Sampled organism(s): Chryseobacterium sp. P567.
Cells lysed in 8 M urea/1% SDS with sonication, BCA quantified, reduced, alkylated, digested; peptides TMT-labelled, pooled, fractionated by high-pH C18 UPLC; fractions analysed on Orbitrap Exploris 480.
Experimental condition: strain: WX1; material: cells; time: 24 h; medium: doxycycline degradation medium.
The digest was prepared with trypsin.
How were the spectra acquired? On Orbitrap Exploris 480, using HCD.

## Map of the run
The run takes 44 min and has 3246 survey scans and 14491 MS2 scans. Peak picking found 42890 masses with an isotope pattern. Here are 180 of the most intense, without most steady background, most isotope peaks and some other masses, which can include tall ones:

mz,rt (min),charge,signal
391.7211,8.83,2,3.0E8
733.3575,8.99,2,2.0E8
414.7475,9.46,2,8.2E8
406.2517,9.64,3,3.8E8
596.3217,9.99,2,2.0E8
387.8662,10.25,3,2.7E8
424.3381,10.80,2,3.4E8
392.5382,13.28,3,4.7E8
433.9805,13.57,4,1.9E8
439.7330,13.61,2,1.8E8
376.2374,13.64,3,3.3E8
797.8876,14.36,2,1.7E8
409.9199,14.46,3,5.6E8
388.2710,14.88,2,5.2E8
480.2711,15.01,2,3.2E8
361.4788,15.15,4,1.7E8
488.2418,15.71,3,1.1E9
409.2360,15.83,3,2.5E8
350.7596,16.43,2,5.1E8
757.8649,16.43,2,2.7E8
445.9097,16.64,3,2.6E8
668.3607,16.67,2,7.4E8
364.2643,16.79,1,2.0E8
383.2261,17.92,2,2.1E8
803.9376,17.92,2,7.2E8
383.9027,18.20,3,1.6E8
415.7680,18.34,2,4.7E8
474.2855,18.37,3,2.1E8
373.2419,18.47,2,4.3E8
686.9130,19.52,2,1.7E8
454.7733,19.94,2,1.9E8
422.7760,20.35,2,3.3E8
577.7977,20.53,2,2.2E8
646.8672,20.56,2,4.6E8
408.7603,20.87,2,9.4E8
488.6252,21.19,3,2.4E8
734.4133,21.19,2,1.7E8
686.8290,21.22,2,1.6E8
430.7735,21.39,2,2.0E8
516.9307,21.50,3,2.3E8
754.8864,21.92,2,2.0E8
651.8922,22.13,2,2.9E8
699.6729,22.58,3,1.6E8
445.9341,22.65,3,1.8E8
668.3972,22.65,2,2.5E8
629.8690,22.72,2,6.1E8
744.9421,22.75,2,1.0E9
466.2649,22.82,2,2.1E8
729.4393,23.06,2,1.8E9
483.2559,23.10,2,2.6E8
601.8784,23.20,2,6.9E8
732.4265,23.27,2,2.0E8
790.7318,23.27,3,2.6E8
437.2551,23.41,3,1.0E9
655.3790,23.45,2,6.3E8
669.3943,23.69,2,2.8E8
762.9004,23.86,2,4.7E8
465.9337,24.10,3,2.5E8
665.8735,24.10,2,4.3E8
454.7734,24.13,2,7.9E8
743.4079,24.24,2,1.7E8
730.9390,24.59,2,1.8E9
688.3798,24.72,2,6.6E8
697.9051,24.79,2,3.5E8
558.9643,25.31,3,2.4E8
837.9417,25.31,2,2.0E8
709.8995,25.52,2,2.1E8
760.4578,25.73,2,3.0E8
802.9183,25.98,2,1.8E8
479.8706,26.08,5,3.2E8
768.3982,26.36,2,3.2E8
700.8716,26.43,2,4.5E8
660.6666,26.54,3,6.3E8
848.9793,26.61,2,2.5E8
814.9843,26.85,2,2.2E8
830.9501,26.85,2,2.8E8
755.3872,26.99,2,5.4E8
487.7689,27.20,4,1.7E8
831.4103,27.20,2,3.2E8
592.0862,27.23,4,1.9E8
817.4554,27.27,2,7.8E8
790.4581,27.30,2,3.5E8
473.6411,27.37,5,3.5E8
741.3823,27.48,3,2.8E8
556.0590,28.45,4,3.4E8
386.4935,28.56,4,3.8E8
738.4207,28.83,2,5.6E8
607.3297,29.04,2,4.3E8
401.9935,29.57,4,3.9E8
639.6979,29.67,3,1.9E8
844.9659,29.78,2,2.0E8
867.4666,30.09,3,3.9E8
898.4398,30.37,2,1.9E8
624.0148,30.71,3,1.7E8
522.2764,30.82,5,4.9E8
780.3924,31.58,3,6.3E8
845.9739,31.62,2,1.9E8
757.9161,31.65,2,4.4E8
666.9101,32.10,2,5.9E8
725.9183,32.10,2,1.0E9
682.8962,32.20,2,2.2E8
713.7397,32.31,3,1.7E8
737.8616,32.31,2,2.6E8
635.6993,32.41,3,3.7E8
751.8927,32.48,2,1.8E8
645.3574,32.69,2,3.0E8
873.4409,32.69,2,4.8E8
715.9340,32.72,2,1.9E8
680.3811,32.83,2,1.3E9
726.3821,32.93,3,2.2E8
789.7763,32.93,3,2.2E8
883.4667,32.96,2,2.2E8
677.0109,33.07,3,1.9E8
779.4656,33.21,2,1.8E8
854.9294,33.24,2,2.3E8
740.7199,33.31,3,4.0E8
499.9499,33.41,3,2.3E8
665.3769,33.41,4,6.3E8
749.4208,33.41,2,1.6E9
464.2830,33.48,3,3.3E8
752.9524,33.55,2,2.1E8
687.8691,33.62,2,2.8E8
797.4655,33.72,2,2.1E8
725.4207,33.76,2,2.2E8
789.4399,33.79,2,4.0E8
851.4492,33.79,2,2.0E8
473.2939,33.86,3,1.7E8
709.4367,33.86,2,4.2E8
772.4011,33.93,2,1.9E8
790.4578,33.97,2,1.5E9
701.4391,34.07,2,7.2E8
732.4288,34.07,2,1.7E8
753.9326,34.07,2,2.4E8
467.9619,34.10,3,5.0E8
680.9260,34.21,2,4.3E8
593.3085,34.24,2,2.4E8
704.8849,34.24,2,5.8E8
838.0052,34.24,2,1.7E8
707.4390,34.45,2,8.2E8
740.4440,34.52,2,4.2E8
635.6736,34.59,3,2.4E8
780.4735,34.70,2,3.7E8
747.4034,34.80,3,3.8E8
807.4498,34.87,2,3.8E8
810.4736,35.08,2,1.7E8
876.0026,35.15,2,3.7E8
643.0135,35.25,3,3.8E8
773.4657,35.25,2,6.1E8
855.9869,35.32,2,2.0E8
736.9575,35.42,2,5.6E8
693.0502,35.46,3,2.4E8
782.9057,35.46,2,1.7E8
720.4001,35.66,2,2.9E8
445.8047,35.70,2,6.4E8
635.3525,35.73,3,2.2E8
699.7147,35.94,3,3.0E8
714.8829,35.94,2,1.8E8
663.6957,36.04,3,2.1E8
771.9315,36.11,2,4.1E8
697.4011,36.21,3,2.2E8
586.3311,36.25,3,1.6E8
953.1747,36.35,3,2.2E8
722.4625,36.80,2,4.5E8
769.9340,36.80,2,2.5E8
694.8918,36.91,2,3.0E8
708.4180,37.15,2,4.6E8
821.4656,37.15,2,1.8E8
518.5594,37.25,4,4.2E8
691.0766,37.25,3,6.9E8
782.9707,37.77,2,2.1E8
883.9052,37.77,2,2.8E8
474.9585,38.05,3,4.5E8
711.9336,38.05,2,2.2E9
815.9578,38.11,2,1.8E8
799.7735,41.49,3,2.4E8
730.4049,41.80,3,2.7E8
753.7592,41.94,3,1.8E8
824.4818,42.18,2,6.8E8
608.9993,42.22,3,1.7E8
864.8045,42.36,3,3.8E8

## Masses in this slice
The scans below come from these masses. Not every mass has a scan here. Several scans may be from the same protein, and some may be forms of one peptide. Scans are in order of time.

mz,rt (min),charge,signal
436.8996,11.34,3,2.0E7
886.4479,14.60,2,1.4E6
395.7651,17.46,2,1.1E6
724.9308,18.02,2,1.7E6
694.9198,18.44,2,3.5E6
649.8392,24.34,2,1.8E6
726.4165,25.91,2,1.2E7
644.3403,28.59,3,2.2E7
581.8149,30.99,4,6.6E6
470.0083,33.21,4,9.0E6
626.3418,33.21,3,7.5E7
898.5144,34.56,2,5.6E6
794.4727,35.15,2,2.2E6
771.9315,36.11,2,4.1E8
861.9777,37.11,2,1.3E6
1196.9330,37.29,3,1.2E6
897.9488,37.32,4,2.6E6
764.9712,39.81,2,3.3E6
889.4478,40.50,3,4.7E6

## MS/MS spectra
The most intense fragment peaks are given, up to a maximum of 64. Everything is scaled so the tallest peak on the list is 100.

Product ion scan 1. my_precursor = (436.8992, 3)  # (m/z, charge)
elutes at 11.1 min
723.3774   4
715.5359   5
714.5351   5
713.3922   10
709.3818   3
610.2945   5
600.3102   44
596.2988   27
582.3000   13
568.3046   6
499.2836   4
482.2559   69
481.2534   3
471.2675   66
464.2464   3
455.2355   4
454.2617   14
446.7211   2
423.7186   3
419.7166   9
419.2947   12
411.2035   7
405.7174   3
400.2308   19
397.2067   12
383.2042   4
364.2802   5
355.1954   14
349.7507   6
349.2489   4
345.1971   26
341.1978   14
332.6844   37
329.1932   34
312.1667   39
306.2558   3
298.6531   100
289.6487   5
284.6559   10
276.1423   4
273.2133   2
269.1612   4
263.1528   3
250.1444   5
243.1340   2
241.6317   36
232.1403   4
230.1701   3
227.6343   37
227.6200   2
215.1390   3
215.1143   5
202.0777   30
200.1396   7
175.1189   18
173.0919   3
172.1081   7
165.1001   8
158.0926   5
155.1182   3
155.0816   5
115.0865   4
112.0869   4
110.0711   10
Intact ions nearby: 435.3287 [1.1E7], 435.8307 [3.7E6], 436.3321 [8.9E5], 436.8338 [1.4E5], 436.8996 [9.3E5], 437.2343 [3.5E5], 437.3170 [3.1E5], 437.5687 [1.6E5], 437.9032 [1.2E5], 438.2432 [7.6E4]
Peptide matches: {"[TMT6plex]-DHNLEAAPGR": "99%"}
Source protein: Efflux RND transporter permease subunit (EU348_06050, A0A411DK92, Chryseobacterium indologenes)
Ions assigned:
y1 +R: 175.12
y2 +G: 232.14
y3 +P: 329.19
y3++: 165.10
y4 +A: 400.23
y5 +A: 471.27
y6 +E: 600.31
y7 +L: 713.39
b1 +[TMT6plex]-D: 345.20
b2 +H: 482.26
b2++: 241.63
b3 +N: 596.30
b3++: 298.65
b4 +L: 709.38
b4++: 355.20
b5++ +E: 419.72
b6++ +A: 455.24
y1-NH3: 158.09
y2-NH3: 215.11
y3-NH3: 312.17
y4-NH3: 383.20
y6-H2O: 582.30
b2-H2O: 464.25
b3-H2O++: 289.65
b5-NH3++: 411.20
b6-NH3++: 446.72
a2: 454.26
a3: 568.30
PG internal: 155.08
LE-CO internal: 215.14
LE internal: 243.13
imm. H: 110.07
imm. R-NH3: 112.09
tag ion: 230.17

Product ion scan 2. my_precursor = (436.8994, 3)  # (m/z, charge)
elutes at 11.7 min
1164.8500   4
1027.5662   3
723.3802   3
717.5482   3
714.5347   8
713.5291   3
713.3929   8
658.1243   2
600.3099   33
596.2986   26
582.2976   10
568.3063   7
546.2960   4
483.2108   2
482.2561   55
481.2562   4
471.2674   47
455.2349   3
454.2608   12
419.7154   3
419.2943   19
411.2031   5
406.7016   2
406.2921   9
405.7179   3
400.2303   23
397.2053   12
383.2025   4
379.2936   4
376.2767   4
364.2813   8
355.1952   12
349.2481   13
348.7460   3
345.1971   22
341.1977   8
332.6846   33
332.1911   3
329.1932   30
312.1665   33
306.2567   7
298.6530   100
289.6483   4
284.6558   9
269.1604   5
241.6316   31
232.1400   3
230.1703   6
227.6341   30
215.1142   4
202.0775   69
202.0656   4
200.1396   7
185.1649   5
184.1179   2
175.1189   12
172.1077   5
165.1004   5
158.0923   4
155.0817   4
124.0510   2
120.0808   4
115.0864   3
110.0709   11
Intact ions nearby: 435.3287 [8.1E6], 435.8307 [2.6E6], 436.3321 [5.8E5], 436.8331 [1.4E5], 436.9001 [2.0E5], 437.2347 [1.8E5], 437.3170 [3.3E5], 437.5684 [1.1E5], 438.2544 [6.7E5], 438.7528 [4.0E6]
Same precursor as scan 1. Shared peaks include scan 1's y1, y2, y3, y3++, y4, y5, y6 and y7.
Peptide matches: {"[TMT6plex]-DHNLEAAPGR": "99%"}
Source protein: Efflux RND transporter permease subunit (EU348_06050, A0A411DK92, Chryseobacterium indologenes)
Ions assigned:
y1 +R: 175.12
y2 +G: 232.14
y3 +P: 329.19
y3++: 165.10
y4 +A: 400.23
y5 +A: 471.27
y6 +E: 600.31
y7 +L: 713.39
b1 +[TMT6plex]-D: 345.20
b2 +H: 482.26
b2++: 241.63
b3 +N: 596.30
b3++: 298.65
b4++ +L: 355.20
b5++ +E: 419.72
b6++ +A: 455.23
y1-NH3: 158.09
y2-NH3: 215.11
y3-NH3: 312.17
y4-NH3: 383.20
y6-H2O: 582.30
b3-H2O++: 289.65
b5-NH3++: 411.20
a2: 454.26
a3: 568.31
PG internal: 155.08
imm. H: 110.07
tag ion: 230.17

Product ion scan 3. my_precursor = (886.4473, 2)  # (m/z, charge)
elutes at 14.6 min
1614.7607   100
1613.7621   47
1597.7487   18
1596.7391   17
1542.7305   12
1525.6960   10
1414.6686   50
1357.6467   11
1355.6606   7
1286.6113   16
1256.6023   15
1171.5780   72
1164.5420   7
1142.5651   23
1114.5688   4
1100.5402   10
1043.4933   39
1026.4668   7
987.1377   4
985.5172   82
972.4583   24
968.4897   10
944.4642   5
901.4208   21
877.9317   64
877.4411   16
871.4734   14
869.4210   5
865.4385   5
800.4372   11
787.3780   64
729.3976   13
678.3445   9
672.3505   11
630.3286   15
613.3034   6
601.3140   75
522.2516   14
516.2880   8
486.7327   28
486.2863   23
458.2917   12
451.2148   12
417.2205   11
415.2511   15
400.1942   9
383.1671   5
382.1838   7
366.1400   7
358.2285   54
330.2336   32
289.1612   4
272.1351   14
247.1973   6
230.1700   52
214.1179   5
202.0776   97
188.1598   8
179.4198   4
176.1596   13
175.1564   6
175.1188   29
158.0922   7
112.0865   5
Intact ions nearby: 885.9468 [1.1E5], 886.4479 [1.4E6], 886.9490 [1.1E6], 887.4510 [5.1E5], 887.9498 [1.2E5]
Peptide matches: {"[TMT6plex]-QGADADNAAVNVQNR": "99%"}
Source protein: Efflux RND transporter permease subunit (EU348_06050, A0A411DK92, Chryseobacterium indologenes)
Ions assigned:
y1 +R: 175.12
y2 +N: 289.16
y3 +Q: 417.22
y4 +V: 516.29
y5 +N: 630.33
y6 +V: 729.40
y7 +A: 800.44
y8 +A: 871.47
y9 +N: 985.52
y10 +D: 1100.54
y11 +A: 1171.58
y12 +D: 1286.61
y13 +A: 1357.65
y14 +G: 1414.67
b1 +[TMT6plex]-Q: 358.23
b2 +G: 415.25
b3 +A: 486.29
b4 +D: 601.31
b5 +A: 672.35
b6 +D: 787.38
b7 +N: 901.42
b8 +A: 972.46
b9 +A: 1043.49
b10 +V: 1142.57
b11 +N: 1256.60
y1-NH3: 158.09
y2-NH3: 272.14
y3-NH3: 400.19
y5-NH3: 613.30
y9-NH3: 968.49
b9-NH3: 1026.47
a1: 330.23
a3: 458.29
a8: 944.46
a10: 1114.57
precursor-H2O++: 877.44
precursor-NH3++: 877.93
VN internal: 214.12
imm. R-NH3: 112.09
tag ion: 230.17

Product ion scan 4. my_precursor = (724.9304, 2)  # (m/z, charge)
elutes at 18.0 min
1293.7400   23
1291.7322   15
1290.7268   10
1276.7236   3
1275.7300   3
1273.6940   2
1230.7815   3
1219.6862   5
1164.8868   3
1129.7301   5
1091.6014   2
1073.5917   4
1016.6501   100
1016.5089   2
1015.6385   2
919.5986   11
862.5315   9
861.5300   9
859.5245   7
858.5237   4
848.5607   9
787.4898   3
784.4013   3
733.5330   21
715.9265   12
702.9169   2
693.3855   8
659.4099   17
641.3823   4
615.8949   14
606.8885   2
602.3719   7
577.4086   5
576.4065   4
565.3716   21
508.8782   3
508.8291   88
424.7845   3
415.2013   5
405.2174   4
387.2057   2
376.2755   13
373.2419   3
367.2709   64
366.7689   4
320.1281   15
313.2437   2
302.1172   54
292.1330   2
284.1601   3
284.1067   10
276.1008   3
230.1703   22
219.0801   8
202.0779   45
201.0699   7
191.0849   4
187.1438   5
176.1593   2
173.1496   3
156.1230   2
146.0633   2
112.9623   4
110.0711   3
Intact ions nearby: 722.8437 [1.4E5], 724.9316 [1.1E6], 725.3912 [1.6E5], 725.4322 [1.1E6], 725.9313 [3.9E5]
Peptide matches: {"MSTLPADK[TMT6plex]K[TMT6plex]": "99%"}
Source protein: oxoglutarate dehydrogenase (succinyl-transferring) (EU348_07545, A0A411DKZ5, Chryseobacterium indologenes)
Ions assigned:
y1 +K[TMT6plex]: 376.28
y2 +K[TMT6plex]: 733.53
y3 +D: 848.56
y4 +A: 919.60
y5 +P: 1016.65
y5++: 508.83
y6 +L: 1129.73
y6++: 565.37
y7 +T: 1230.78
y7++: 615.89
y8++ +S: 659.41
b2 +MS: 219.08
b3 +T: 320.13
b8: 1073.59
y7-H2O++: 606.89
b2-H2O: 201.07
b3-H2O: 302.12
b4-H2O: 415.20
a2: 191.08
a3: 292.13
precursor-H2O++: 715.93
PADK[TMT6plex] internal: 641.38
tag ion: 230.17

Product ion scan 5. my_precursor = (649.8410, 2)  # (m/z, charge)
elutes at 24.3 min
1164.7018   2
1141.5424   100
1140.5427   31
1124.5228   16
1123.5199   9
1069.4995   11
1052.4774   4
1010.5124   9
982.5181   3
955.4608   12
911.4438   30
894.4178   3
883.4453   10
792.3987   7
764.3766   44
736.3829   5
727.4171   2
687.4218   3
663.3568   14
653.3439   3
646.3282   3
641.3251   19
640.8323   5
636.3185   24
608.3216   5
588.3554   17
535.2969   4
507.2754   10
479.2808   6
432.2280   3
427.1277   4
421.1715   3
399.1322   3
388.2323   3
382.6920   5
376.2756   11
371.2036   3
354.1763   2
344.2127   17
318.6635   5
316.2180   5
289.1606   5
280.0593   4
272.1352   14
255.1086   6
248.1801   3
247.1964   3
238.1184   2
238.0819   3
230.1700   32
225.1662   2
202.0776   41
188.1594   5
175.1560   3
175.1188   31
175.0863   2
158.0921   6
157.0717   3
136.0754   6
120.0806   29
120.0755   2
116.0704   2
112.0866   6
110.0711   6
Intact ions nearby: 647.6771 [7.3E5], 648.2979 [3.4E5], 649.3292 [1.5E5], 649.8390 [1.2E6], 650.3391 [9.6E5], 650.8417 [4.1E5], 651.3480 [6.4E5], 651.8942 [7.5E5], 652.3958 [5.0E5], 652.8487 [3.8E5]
Peptide matches: {"[TMT6plex]-NYEQFVNR": "99%"}
Source protein: Cyclic-phosphate processing Receiver domain-containing protein (EU348_14580, A0A411DPP4, Chryseobacterium indologenes)
Ions assigned:
y1 +R: 175.12
y2 +N: 289.16
y3 +V: 388.23
y4 +F: 535.30
y5 +Q: 663.36
y6 +E: 792.40
y7 +Y: 955.46
b1 +[TMT6plex]-N: 344.21
b2 +Y: 507.28
b3 +E: 636.32
b4 +Q: 764.38
b5 +F: 911.44
b6 +V: 1010.51
y1-NH3: 158.09
y2-NH3: 272.14
y3-NH3: 371.20
y5-NH3: 646.33
b5-NH3: 894.42
a1: 316.22
a2: 479.28
a3: 608.32
a4: 736.38
a5: 883.45
a6: 982.52
precursor-H2O++: 640.83
precursor-NH3++: 641.33
YEQ internal: 421.17
imm. R-NH3: 112.09
imm. F: 120.08
imm. Y: 136.08
tag ion: 230.17

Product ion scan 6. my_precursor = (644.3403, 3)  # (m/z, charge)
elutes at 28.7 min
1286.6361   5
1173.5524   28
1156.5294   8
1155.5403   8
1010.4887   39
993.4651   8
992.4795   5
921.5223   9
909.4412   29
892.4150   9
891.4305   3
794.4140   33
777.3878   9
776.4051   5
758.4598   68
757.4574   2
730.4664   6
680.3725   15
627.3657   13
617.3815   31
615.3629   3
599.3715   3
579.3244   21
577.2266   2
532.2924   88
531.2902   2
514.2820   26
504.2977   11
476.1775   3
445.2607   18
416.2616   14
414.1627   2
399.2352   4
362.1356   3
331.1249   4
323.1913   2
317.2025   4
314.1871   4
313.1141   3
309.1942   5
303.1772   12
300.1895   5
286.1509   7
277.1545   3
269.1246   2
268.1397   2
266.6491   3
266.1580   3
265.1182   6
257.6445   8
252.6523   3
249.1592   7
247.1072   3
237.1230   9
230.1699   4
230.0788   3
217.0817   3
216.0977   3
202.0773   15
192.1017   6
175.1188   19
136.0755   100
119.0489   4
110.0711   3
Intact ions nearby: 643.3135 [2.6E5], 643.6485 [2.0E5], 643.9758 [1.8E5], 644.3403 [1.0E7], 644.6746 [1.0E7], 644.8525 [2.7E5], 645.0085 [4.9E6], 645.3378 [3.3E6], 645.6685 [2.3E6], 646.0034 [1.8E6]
Peptide matches: {"[TMT6plex]-SQSIIYTDNTYIQR": "99%"}
Source protein: TonB-dependent receptor (EU348_12575, A0A411DNN0, Chryseobacterium indologenes)
Ions assigned:
y1 +R: 175.12
y2 +Q: 303.18
y3 +I: 416.26
y4 +Y: 579.32
y5 +T: 680.37
y6 +N: 794.41
y7 +D: 909.44
y8 +T: 1010.49
y9 +Y: 1173.55
y10 +I: 1286.64
b1 +[TMT6plex]-S: 317.20
b2 +Q: 445.26
b3 +S: 532.29
b5 +II: 758.46
b6 +Y: 921.52
y2-NH3: 286.15
y3-NH3: 399.24
y6-H2O: 776.41
y6-NH3: 777.39
y7-H2O: 891.43
y7-NH3: 892.42
y8-H2O: 992.48
y8-NH3: 993.47
y9-H2O: 1155.54
y9-NH3: 1156.53
b3-H2O: 514.28
b4-H2O: 627.37
a3: 504.30
a5: 730.47
QS internal: 216.10
TD internal: 217.08
DN internal: 230.08
YT-CO internal: 237.12
YT-H2O internal: 247.11
IY-CO internal: 249.16
YT internal: 265.12
IY internal: 277.15
TDN-H2O internal: 313.11
TDN internal: 331.12
imm. Y: 136.08
tag ion: 230.17

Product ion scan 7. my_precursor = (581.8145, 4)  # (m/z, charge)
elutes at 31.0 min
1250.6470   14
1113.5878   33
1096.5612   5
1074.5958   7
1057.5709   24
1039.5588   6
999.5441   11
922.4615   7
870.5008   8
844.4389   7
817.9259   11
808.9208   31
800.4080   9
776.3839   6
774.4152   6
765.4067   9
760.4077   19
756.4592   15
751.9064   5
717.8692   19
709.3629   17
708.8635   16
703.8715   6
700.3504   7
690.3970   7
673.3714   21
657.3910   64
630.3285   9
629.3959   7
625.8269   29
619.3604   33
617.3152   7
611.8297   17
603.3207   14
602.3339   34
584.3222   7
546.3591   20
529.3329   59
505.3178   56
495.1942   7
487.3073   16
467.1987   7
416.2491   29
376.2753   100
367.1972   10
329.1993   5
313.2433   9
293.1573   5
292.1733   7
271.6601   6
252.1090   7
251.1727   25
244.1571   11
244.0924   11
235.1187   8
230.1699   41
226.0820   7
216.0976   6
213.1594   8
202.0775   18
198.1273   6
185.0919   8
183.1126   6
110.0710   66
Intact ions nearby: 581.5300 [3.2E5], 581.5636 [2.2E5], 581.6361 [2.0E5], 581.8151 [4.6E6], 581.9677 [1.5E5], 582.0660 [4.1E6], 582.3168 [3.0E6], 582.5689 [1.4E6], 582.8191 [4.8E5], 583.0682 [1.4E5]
Peptide matches: {"[TMT6plex]-WLQVNENHPSLSANEK[TMT6plex]": "99%"}
Source protein: oxoglutarate dehydrogenase (succinyl-transferring) (EU348_07545, A0A411DKZ5, Chryseobacterium indologenes)
Ions assigned:
y1 +K[TMT6plex]: 376.28
y2 +E: 505.32
y3 +N: 619.36
y4 +A: 690.40
y8: 1074.60
b1 +[TMT6plex]-W: 416.25
b2 +L: 529.33
b3 +Q: 657.39
b4 +V: 756.46
b5 +N: 870.50
b6 +E: 999.54
b7 +N: 1113.59
b8 +H: 1250.65
b8++: 625.83
b10++ +PS: 717.87
b11++ +L: 774.42
b12++ +S: 817.93
y2-H2O: 487.31
y2-H2O++: 244.16
y3-NH3: 602.33
y4-NH3: 673.37
y5-NH3: 760.41
y8-NH3: 1057.57
y12-NH3++: 776.38
b7-NH3: 1096.56
b8-NH3++: 617.32
b10-H2O++: 708.86
b10-NH3++: 709.36
b11-H2O++: 765.41
b12-H2O++: 808.92
b13-H2O++: 844.44
a3: 629.40
PS internal: 185.09
NE-CO internal: 216.10
NE-H2O internal: 226.08
HP internal: 235.12
NE internal: 244.09
NH internal: 252.11
NENH internal: 495.19
imm. H: 110.07
tag ion: 230.17

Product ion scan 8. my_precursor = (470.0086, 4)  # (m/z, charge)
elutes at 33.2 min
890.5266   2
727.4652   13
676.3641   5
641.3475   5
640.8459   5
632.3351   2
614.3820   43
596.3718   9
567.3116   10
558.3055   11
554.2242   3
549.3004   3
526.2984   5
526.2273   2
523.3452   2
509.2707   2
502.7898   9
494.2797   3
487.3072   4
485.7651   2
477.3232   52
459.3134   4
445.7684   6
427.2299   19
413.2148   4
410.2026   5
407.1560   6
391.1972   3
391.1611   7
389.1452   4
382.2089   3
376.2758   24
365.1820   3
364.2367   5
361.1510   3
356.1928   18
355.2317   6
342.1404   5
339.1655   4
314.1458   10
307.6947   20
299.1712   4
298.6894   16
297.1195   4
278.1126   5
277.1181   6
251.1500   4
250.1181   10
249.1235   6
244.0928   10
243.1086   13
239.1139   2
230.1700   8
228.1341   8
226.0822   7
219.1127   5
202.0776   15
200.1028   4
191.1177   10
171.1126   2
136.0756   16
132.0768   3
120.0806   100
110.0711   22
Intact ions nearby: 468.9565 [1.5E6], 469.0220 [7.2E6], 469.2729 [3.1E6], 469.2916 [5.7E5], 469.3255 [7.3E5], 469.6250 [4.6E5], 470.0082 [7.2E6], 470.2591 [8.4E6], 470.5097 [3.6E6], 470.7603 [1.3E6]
Peptide matches: {"LNQAVAFENYLHTK[TMT6plex]": "99%"}
Source protein: oxoglutarate dehydrogenase (succinyl-transferring) (EU348_07545, A0A411DKZ5, Chryseobacterium indologenes)
Ions assigned:
y1 +K[TMT6plex]: 376.28
y2 +T: 477.32
y3 +H: 614.38
y3++: 307.69
y4 +L: 727.47
y4++: 364.24
y5 +Y: 890.53
y5++: 445.77
y6++ +N: 502.79
y7++ +E: 567.31
y8++ +F: 640.85
y9++ +A: 676.36
b2 +LN: 228.13
b3 +Q: 356.19
b4 +A: 427.23
b5 +V: 526.30
y2-H2O: 459.31
y3-H2O: 596.37
y3-H2O++: 298.69
y4-H2O++: 355.23
y6-NH3++: 494.28
y7-H2O++: 558.31
y8-NH3++: 632.34
b3-NH3: 339.17
b4-NH3: 410.20
b5-NH3: 509.27
AV internal: 171.11
AF-CO internal: 191.12
QA internal: 200.10
AF internal: 219.11
EN-H2O internal: 226.08
HT internal: 239.11
NQ internal: 243.11
EN internal: 244.09
FE-CO internal: 249.12
NY-CO internal: 250.12
LH internal: 251.15
FE internal: 277.12
NY internal: 278.11
QAV internal: 299.17
NQA internal: 314.15
ENY-H2O internal: 389.15
FEN internal: 391.16
NYL internal: 391.20
ENY internal: 407.16
NQAV internal: 413.21
FENY internal: 554.22
imm. H: 110.07
imm. F: 120.08
imm. Y: 136.08
tag ion: 230.17
y8++ iso1: 641.35

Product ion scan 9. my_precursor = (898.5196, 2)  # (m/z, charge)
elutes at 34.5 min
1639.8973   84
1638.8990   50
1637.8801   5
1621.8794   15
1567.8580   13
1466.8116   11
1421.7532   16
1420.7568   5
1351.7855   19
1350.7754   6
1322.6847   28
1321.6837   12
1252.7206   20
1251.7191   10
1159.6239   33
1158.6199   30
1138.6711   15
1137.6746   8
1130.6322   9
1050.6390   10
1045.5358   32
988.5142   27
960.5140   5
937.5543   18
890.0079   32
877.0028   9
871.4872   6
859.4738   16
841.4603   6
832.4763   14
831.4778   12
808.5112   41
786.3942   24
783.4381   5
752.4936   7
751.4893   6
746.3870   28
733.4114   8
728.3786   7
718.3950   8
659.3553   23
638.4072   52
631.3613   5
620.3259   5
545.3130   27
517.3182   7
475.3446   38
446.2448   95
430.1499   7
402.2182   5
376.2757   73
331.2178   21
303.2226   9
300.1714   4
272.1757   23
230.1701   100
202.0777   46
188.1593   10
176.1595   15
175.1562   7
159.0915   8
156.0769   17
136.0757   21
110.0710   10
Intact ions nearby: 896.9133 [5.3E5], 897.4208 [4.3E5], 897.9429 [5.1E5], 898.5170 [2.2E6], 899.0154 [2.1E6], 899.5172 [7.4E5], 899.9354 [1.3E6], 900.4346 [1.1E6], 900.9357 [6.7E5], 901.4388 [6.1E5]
Peptide matches: {"[TMT6plex]-TDVNSLEGIYVK[TMT6plex]": "90%"}
Source protein: Efflux RND transporter permease subunit (EU348_06050, A0A411DK92, Chryseobacterium indologenes)
Ions assigned:
y1 +K[TMT6plex]: 376.28
y2 +V: 475.34
y3 +Y: 638.41
y4 +I: 751.49
y5 +G: 808.51
y6 +E: 937.55
y7 +L: 1050.64
y8 +S: 1137.67
y9 +N: 1251.72
y10 +V: 1350.78
y11++ +D: 733.41
b1 +[TMT6plex]-T: 331.22
b2 +D: 446.24
b3 +V: 545.31
b4 +N: 659.36
b5 +S: 746.39
b6 +L: 859.47
b7 +E: 988.51
b8 +G: 1045.54
b9 +I: 1158.62
b10 +Y: 1321.68
b11 +V: 1420.76
b5-H2O: 728.38
b6-H2O: 841.46
a1: 303.22
a3: 517.32
a4: 631.36
a5: 718.40
a6: 831.48
a7: 960.51
a9: 1130.63
precursor-NH3++: 890.01
imm. Y: 136.08
tag ion: 230.17
b9 iso1: 1159.62

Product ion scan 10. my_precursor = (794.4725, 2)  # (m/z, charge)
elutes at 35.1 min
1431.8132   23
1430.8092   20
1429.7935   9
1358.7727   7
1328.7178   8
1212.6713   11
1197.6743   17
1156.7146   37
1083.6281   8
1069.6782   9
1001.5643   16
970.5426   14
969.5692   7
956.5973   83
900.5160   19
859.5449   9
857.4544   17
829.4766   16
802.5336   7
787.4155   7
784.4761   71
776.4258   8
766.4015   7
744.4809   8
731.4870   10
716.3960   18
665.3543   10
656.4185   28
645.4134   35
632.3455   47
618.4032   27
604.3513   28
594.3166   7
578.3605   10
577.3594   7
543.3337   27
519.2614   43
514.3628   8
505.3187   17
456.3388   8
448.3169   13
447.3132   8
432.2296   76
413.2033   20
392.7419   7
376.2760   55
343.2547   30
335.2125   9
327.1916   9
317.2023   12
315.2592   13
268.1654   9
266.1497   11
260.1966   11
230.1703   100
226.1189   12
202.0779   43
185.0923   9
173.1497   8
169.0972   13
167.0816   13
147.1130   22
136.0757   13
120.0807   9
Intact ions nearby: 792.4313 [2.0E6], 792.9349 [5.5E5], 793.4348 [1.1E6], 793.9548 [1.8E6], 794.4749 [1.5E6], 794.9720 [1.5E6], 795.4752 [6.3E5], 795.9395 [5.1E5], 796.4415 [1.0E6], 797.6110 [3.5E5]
Peptide matches: {"[TMT6plex]-SN[Deamidated]SLPGAILEK[TMT6plex]": "99%"}
Source protein: Enoyl-CoA hydratase/isomerase family protein (EG352_18040, A0AAD1DW61, Chryseobacterium indologenes)
Ions assigned:
y1 +K[TMT6plex]: 376.28
y2 +E: 505.32
y3 +L: 618.40
y4 +I: 731.49
y6 +GA: 859.54
y7 +P: 956.60
y8 +L: 1069.68
y9 +S: 1156.71
b1 +[TMT6plex]-S: 317.20
b2 +N[Deamidated]: 432.23
b3 +S: 519.26
b4 +L: 632.35
b7 +PGA: 857.45
b8 +I: 970.54
b9 +L: 1083.63
b10 +E: 1212.67
a4: 604.35
PGA internal: 226.12
LPG internal: 268.17
N[Deamidated]SLP internal: 413.20
tag ion: 230.17

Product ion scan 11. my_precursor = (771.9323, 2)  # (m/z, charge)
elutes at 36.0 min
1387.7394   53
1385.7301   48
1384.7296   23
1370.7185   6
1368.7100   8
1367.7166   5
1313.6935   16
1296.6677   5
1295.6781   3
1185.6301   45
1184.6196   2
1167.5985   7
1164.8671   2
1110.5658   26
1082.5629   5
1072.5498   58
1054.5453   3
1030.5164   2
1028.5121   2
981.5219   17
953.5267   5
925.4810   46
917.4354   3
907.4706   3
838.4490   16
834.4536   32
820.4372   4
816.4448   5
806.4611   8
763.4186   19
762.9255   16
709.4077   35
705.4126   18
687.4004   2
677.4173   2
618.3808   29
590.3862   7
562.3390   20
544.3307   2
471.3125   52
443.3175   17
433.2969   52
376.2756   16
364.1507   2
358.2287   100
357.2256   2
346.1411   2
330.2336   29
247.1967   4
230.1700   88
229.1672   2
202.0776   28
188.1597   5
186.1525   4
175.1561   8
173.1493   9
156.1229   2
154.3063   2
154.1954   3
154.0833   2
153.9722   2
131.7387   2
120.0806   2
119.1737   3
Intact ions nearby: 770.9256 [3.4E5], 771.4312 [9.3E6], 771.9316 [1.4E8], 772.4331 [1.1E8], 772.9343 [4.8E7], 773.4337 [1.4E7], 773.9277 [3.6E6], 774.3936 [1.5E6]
Peptide matches: {"[TMT6plex]-QIFSEFEGK[TMT6plex]": "99%"}
Source protein: oxoglutarate dehydrogenase (succinyl-transferring) (EU348_07545, A0A411DKZ5, Chryseobacterium indologenes)
Ions assigned:
y1 +K[TMT6plex]: 376.28
y2 +G: 433.30
y3 +E: 562.34
y4 +F: 709.41
y5 +E: 838.45
y6 +S: 925.48
y7 +F: 1072.55
y8 +I: 1185.63
b1 +[TMT6plex]-Q: 358.23
b2 +I: 471.31
b3 +F: 618.38
b4 +S: 705.41
b5 +E: 834.45
b6 +F: 981.52
b7 +E: 1110.57
y3-H2O: 544.33
y5-H2O: 820.44
y6-H2O: 907.47
y7-H2O: 1054.55
b4-H2O: 687.40
b5-H2O: 816.44
a1: 330.23
a2: 443.32
a3: 590.39
a4: 677.42
a5: 806.46
a6: 953.53
precursor-H2O++: 762.93
precursor-NH3++: 763.42
FSE-H2O internal: 346.14
FSE internal: 364.15
imm. F: 120.08
tag ion: 230.17

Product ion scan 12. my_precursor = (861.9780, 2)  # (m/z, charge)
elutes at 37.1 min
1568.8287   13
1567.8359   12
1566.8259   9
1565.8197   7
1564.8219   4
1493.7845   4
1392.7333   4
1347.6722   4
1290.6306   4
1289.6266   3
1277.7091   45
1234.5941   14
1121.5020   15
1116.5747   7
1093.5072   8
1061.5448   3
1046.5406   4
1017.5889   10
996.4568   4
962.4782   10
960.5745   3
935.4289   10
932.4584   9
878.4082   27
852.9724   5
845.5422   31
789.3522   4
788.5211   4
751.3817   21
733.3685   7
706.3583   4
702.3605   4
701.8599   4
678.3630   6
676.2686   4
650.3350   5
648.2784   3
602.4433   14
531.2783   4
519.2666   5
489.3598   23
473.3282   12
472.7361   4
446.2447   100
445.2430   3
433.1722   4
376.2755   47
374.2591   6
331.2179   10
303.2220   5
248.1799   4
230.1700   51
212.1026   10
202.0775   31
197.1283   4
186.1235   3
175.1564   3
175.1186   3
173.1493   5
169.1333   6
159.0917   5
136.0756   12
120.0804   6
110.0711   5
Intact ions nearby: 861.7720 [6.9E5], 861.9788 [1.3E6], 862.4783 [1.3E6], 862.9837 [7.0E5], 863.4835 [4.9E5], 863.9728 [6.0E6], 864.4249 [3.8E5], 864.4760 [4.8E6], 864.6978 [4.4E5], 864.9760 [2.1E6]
Peptide matches: {"[TMT6plex]-TDPYGDGWIIK[TMT6plex]": "99%"}
Source protein: Glycine cleavage system H protein (gcvH, A0A1Z3W7W9, Chryseobacterium indologenes)
Ions assigned:
y1 +K[TMT6plex]: 376.28
y2 +I: 489.36
y3 +I: 602.44
y4 +W: 788.52
y5 +G: 845.54
y6 +D: 960.57
y7 +G: 1017.59
y9 +PY: 1277.71
y10 +D: 1392.73
b1 +[TMT6plex]-T: 331.22
b2 +D: 446.24
b4 +PY: 706.36
b6 +GD: 878.41
b7 +G: 935.43
b8 +W: 1121.50
b9 +I: 1234.59
b10 +I: 1347.67
a1: 303.22
a4: 678.36
a8: 1093.51
precursor-H2O++: 852.97
DPYG internal: 433.17
PYGDGW internal: 676.27
imm. Y: 136.08
imm. W: 159.09
tag ion: 230.17

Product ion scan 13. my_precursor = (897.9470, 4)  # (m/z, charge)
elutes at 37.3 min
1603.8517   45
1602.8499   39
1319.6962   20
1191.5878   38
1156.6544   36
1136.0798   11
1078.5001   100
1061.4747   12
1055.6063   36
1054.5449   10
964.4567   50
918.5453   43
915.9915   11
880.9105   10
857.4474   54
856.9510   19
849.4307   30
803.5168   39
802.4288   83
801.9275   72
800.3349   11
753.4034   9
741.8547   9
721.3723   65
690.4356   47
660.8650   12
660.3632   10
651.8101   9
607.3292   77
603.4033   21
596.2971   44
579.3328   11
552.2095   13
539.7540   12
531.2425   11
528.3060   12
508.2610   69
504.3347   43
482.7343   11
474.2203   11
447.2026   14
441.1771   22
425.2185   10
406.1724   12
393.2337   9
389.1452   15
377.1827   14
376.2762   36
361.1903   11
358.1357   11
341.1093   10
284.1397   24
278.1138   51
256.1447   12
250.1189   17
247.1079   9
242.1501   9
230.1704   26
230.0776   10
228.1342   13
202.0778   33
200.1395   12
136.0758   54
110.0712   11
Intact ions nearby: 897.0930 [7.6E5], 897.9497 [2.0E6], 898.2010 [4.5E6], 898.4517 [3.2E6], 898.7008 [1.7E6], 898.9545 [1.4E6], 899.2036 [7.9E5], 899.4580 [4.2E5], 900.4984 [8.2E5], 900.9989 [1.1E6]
Peptide matches: {"[TMT6plex]-YDVNQDNIQYNYVQPWYTHDLSVQK[TMT6plex]": "99%"}
Source protein: TonB-dependent receptor (EU348_12575, A0A411DNN0, Chryseobacterium indologenes)
Ions assigned:
y1 +K[TMT6plex]: 376.28
y2 +Q: 504.33
y3 +V: 603.40
y4 +S: 690.44
y5 +L: 803.52
y6 +D: 918.55
y7 +H: 1055.61
y7++: 528.31
y8 +T: 1156.65
y9++ +Y: 660.36
y10++ +W: 753.40
y11 +P: 1602.85
y11++: 801.93
b1 +[TMT6plex]-Y: 393.23
b2 +D: 508.26
b3 +V: 607.33
b4 +N: 721.37
b5 +Q: 849.43
b6 +D: 964.46
b7 +N: 1078.50
b8 +I: 1191.59
y12-H2O++: 856.95
y12-NH3++: 857.45
b7-NH3: 1061.47
a3: 579.33
NI-CO internal: 200.14
NI internal: 228.13
DN internal: 230.08
IQ internal: 242.15
YN-CO internal: 250.12
PW-CO internal: 256.14
YN internal: 278.11
PW internal: 284.14
NQD internal: 358.14
NYV internal: 377.18
QYN internal: 406.17
YNY internal: 441.18
PWY internal: 447.20
PWYTHD internal: 800.33
imm. H: 110.07
imm. Y: 136.08
tag ion: 230.17
y9++ iso1: 660.87
y11++ iso1: 802.43
y11 iso1: 1603.85

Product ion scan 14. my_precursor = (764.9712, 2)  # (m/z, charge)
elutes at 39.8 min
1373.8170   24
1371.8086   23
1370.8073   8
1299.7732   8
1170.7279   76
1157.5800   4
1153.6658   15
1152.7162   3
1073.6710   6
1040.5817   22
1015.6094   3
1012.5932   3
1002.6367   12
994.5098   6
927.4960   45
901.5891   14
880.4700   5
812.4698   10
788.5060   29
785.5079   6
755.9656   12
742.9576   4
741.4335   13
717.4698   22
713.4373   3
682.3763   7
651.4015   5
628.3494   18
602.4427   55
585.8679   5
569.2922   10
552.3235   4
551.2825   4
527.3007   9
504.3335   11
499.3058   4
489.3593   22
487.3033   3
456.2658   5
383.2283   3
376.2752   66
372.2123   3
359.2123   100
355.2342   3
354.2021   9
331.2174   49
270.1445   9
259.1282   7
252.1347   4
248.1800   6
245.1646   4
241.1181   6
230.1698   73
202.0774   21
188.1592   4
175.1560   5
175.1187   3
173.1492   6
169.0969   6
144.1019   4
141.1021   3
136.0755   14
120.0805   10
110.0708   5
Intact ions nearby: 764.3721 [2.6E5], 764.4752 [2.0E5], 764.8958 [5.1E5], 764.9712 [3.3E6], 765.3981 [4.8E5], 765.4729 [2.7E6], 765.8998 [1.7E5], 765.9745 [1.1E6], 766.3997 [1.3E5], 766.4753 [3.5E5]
Peptide matches: {"[TMT6plex]-EPATLADLIK[TMT6plex]": "99%"}
Source protein: oxoglutarate dehydrogenase (succinyl-transferring) (EU348_07545, A0A411DKZ5, Chryseobacterium indologenes)
Ions assigned:
y1 +K[TMT6plex]: 376.28
y2 +I: 489.36
y3 +L: 602.44
y4 +D: 717.47
y5 +A: 788.51
y6 +L: 901.59
y7 +T: 1002.64
y8 +A: 1073.67
y9 +P: 1170.73
y9++: 585.87
b1 +[TMT6plex]-E: 359.21
b2 +P: 456.27
b3 +A: 527.30
b4 +T: 628.35
b5 +L: 741.43
b6 +A: 812.47
b7 +D: 927.50
b8 +L: 1040.58
b9 +I: 1153.67
y9-H2O: 1152.72
a1: 331.22
a3: 499.31
a5: 713.44
a8: 1012.59
precursor-H2O++: 755.97
PA-CO internal: 141.10
PA internal: 169.10
PAT-H2O internal: 252.13
PAT internal: 270.14
PATL internal: 383.23
PATLAD internal: 569.29
tag ion: 230.17

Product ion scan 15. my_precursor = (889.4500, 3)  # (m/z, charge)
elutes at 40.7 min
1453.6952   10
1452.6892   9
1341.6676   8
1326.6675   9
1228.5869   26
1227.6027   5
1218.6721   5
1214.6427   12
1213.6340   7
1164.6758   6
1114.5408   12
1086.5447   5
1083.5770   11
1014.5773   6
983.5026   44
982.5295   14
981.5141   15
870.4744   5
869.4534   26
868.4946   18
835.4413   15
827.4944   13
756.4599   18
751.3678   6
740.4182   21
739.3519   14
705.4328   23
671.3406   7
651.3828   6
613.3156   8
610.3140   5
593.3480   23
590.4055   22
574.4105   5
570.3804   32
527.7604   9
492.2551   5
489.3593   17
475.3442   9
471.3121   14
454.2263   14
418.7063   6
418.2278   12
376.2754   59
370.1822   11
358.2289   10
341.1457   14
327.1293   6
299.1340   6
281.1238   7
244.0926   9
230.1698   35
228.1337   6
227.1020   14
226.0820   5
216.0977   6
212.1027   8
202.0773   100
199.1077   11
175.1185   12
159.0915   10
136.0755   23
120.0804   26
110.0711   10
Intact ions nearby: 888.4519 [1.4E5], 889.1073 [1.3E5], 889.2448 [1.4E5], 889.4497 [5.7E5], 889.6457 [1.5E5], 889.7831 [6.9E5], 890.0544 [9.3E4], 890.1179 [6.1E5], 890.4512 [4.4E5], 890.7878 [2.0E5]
Peptide matches: {"[TMT6plex]-QLVWAQEEPENMGAW[Oxidation]SYILR selected as M+1": "70%", "[TMT6plex]-QLVWAQEEPENM[Oxidation]GAWSYILR selected as M+1": "10%"}
Source protein: oxoglutarate dehydrogenase (succinyl-transferring) (EU348_07545, A0A411DKZ5, Chryseobacterium indologenes), if the peptide is right
Ions assigned, taking the likeliest candidate:
y1 +R: 175.12
y5: 651.38
y8 +GAW[Oxidation]: 981.51
y12: 1452.69
b1 +[TMT6plex]-Q: 358.23
b2 +L: 471.31
b3 +V: 570.38
b4 +W: 756.46
b5 +A: 827.49
b8 +QEE: 1213.63
y6-H2O: 835.44
y6-H2O++: 418.23
PEN internal: 341.15
imm. Y: 136.08
imm. W: 159.09
tag ion: 230.17
b8 iso1: 1214.64
y12 iso1: 1453.70

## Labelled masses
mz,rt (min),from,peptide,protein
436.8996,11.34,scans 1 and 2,[TMT6plex]-DHNLEAAPGR,Efflux RND transporter permease subunit (A0A411DK92)
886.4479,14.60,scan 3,[TMT6plex]-QGADADNAAVNVQNR,Efflux RND transporter permease subunit (A0A411DK92)
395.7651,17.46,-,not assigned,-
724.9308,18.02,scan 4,MSTLPADK[TMT6plex]K[TMT6plex],oxoglutarate dehydrogenase (succinyl-transferring) (A0A411DKZ5)
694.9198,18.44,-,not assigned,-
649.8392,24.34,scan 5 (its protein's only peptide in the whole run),[TMT6plex]-NYEQFVNR,Cyclic-phosphate processing Receiver domain-containing protein (A0A411DPP4) (rests on one peptide)
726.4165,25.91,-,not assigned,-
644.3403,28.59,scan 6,[TMT6plex]-SQSIIYTDNTYIQR,TonB-dependent receptor (A0A411DNN0)
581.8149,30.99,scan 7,[TMT6plex]-WLQVNENHPSLSANEK[TMT6plex],oxoglutarate dehydrogenase (succinyl-transferring) (A0A411DKZ5)
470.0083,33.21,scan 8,LNQAVAFENYLHTK[TMT6plex],oxoglutarate dehydrogenase (succinyl-transferring) (A0A411DKZ5)
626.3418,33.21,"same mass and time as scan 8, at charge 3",LNQAVAFENYLHTK[TMT6plex],oxoglutarate dehydrogenase (succinyl-transferring) (A0A411DKZ5)
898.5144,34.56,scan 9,[TMT6plex]-TDVNSLEGIYVK[TMT6plex],Efflux RND transporter permease subunit (A0A411DK92)
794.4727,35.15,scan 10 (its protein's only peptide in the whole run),[TMT6plex]-SN[Deamidated]SLPGAILEK[TMT6plex],Enoyl-CoA hydratase/isomerase family protein (A0AAD1DW61) (rests on one peptide)
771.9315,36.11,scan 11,[TMT6plex]-QIFSEFEGK[TMT6plex],oxoglutarate dehydrogenase (succinyl-transferring) (A0A411DKZ5)
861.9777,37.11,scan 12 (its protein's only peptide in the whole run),[TMT6plex]-TDPYGDGWIIK[TMT6plex],gcvH (rests on one peptide)
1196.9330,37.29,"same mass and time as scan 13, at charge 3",[TMT6plex]-YDVNQDNIQYNYVQPWYTHDLSVQK[TMT6plex],TonB-dependent receptor (A0A411DNN0)
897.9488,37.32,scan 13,[TMT6plex]-YDVNQDNIQYNYVQPWYTHDLSVQK[TMT6plex],TonB-dependent receptor (A0A411DNN0)
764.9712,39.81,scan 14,[TMT6plex]-EPATLADLIK[TMT6plex],oxoglutarate dehydrogenase (succinyl-transferring) (A0A411DKZ5)
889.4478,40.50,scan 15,[TMT6plex]-QLVWAQEEPENMGAW[Oxidation]SYILR selected as M+1 (uncertain),"oxoglutarate dehydrogenase (succinyl-transferring) (A0A411DKZ5), if the peptide is right"

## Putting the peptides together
- Scans 1, 2, 3 and 9: 3 peptides of Efflux RND transporter permease subunit (EU348_06050, A0A411DK92, Chryseobacterium indologenes). These scans cover residues 96-110, 211-220 and 783-794 of its 1060 residues.
- Scans 4, 7, 8, 11 and 14: 5 peptides of oxoglutarate dehydrogenase (succinyl-transferring) (EU348_07545, A0A411DKZ5, Chryseobacterium indologenes). These scans cover residues 145-154, 183-198, 205-218, 275-283 and 565-573 of its 938 residues. Scan 15 may belong here too.
- Scans 6 and 13: 2 peptides of TonB-dependent receptor (EU348_12575, A0A411DNN0, Chryseobacterium indologenes). These scans cover residues 330-343 and 610-634 of its 678 residues.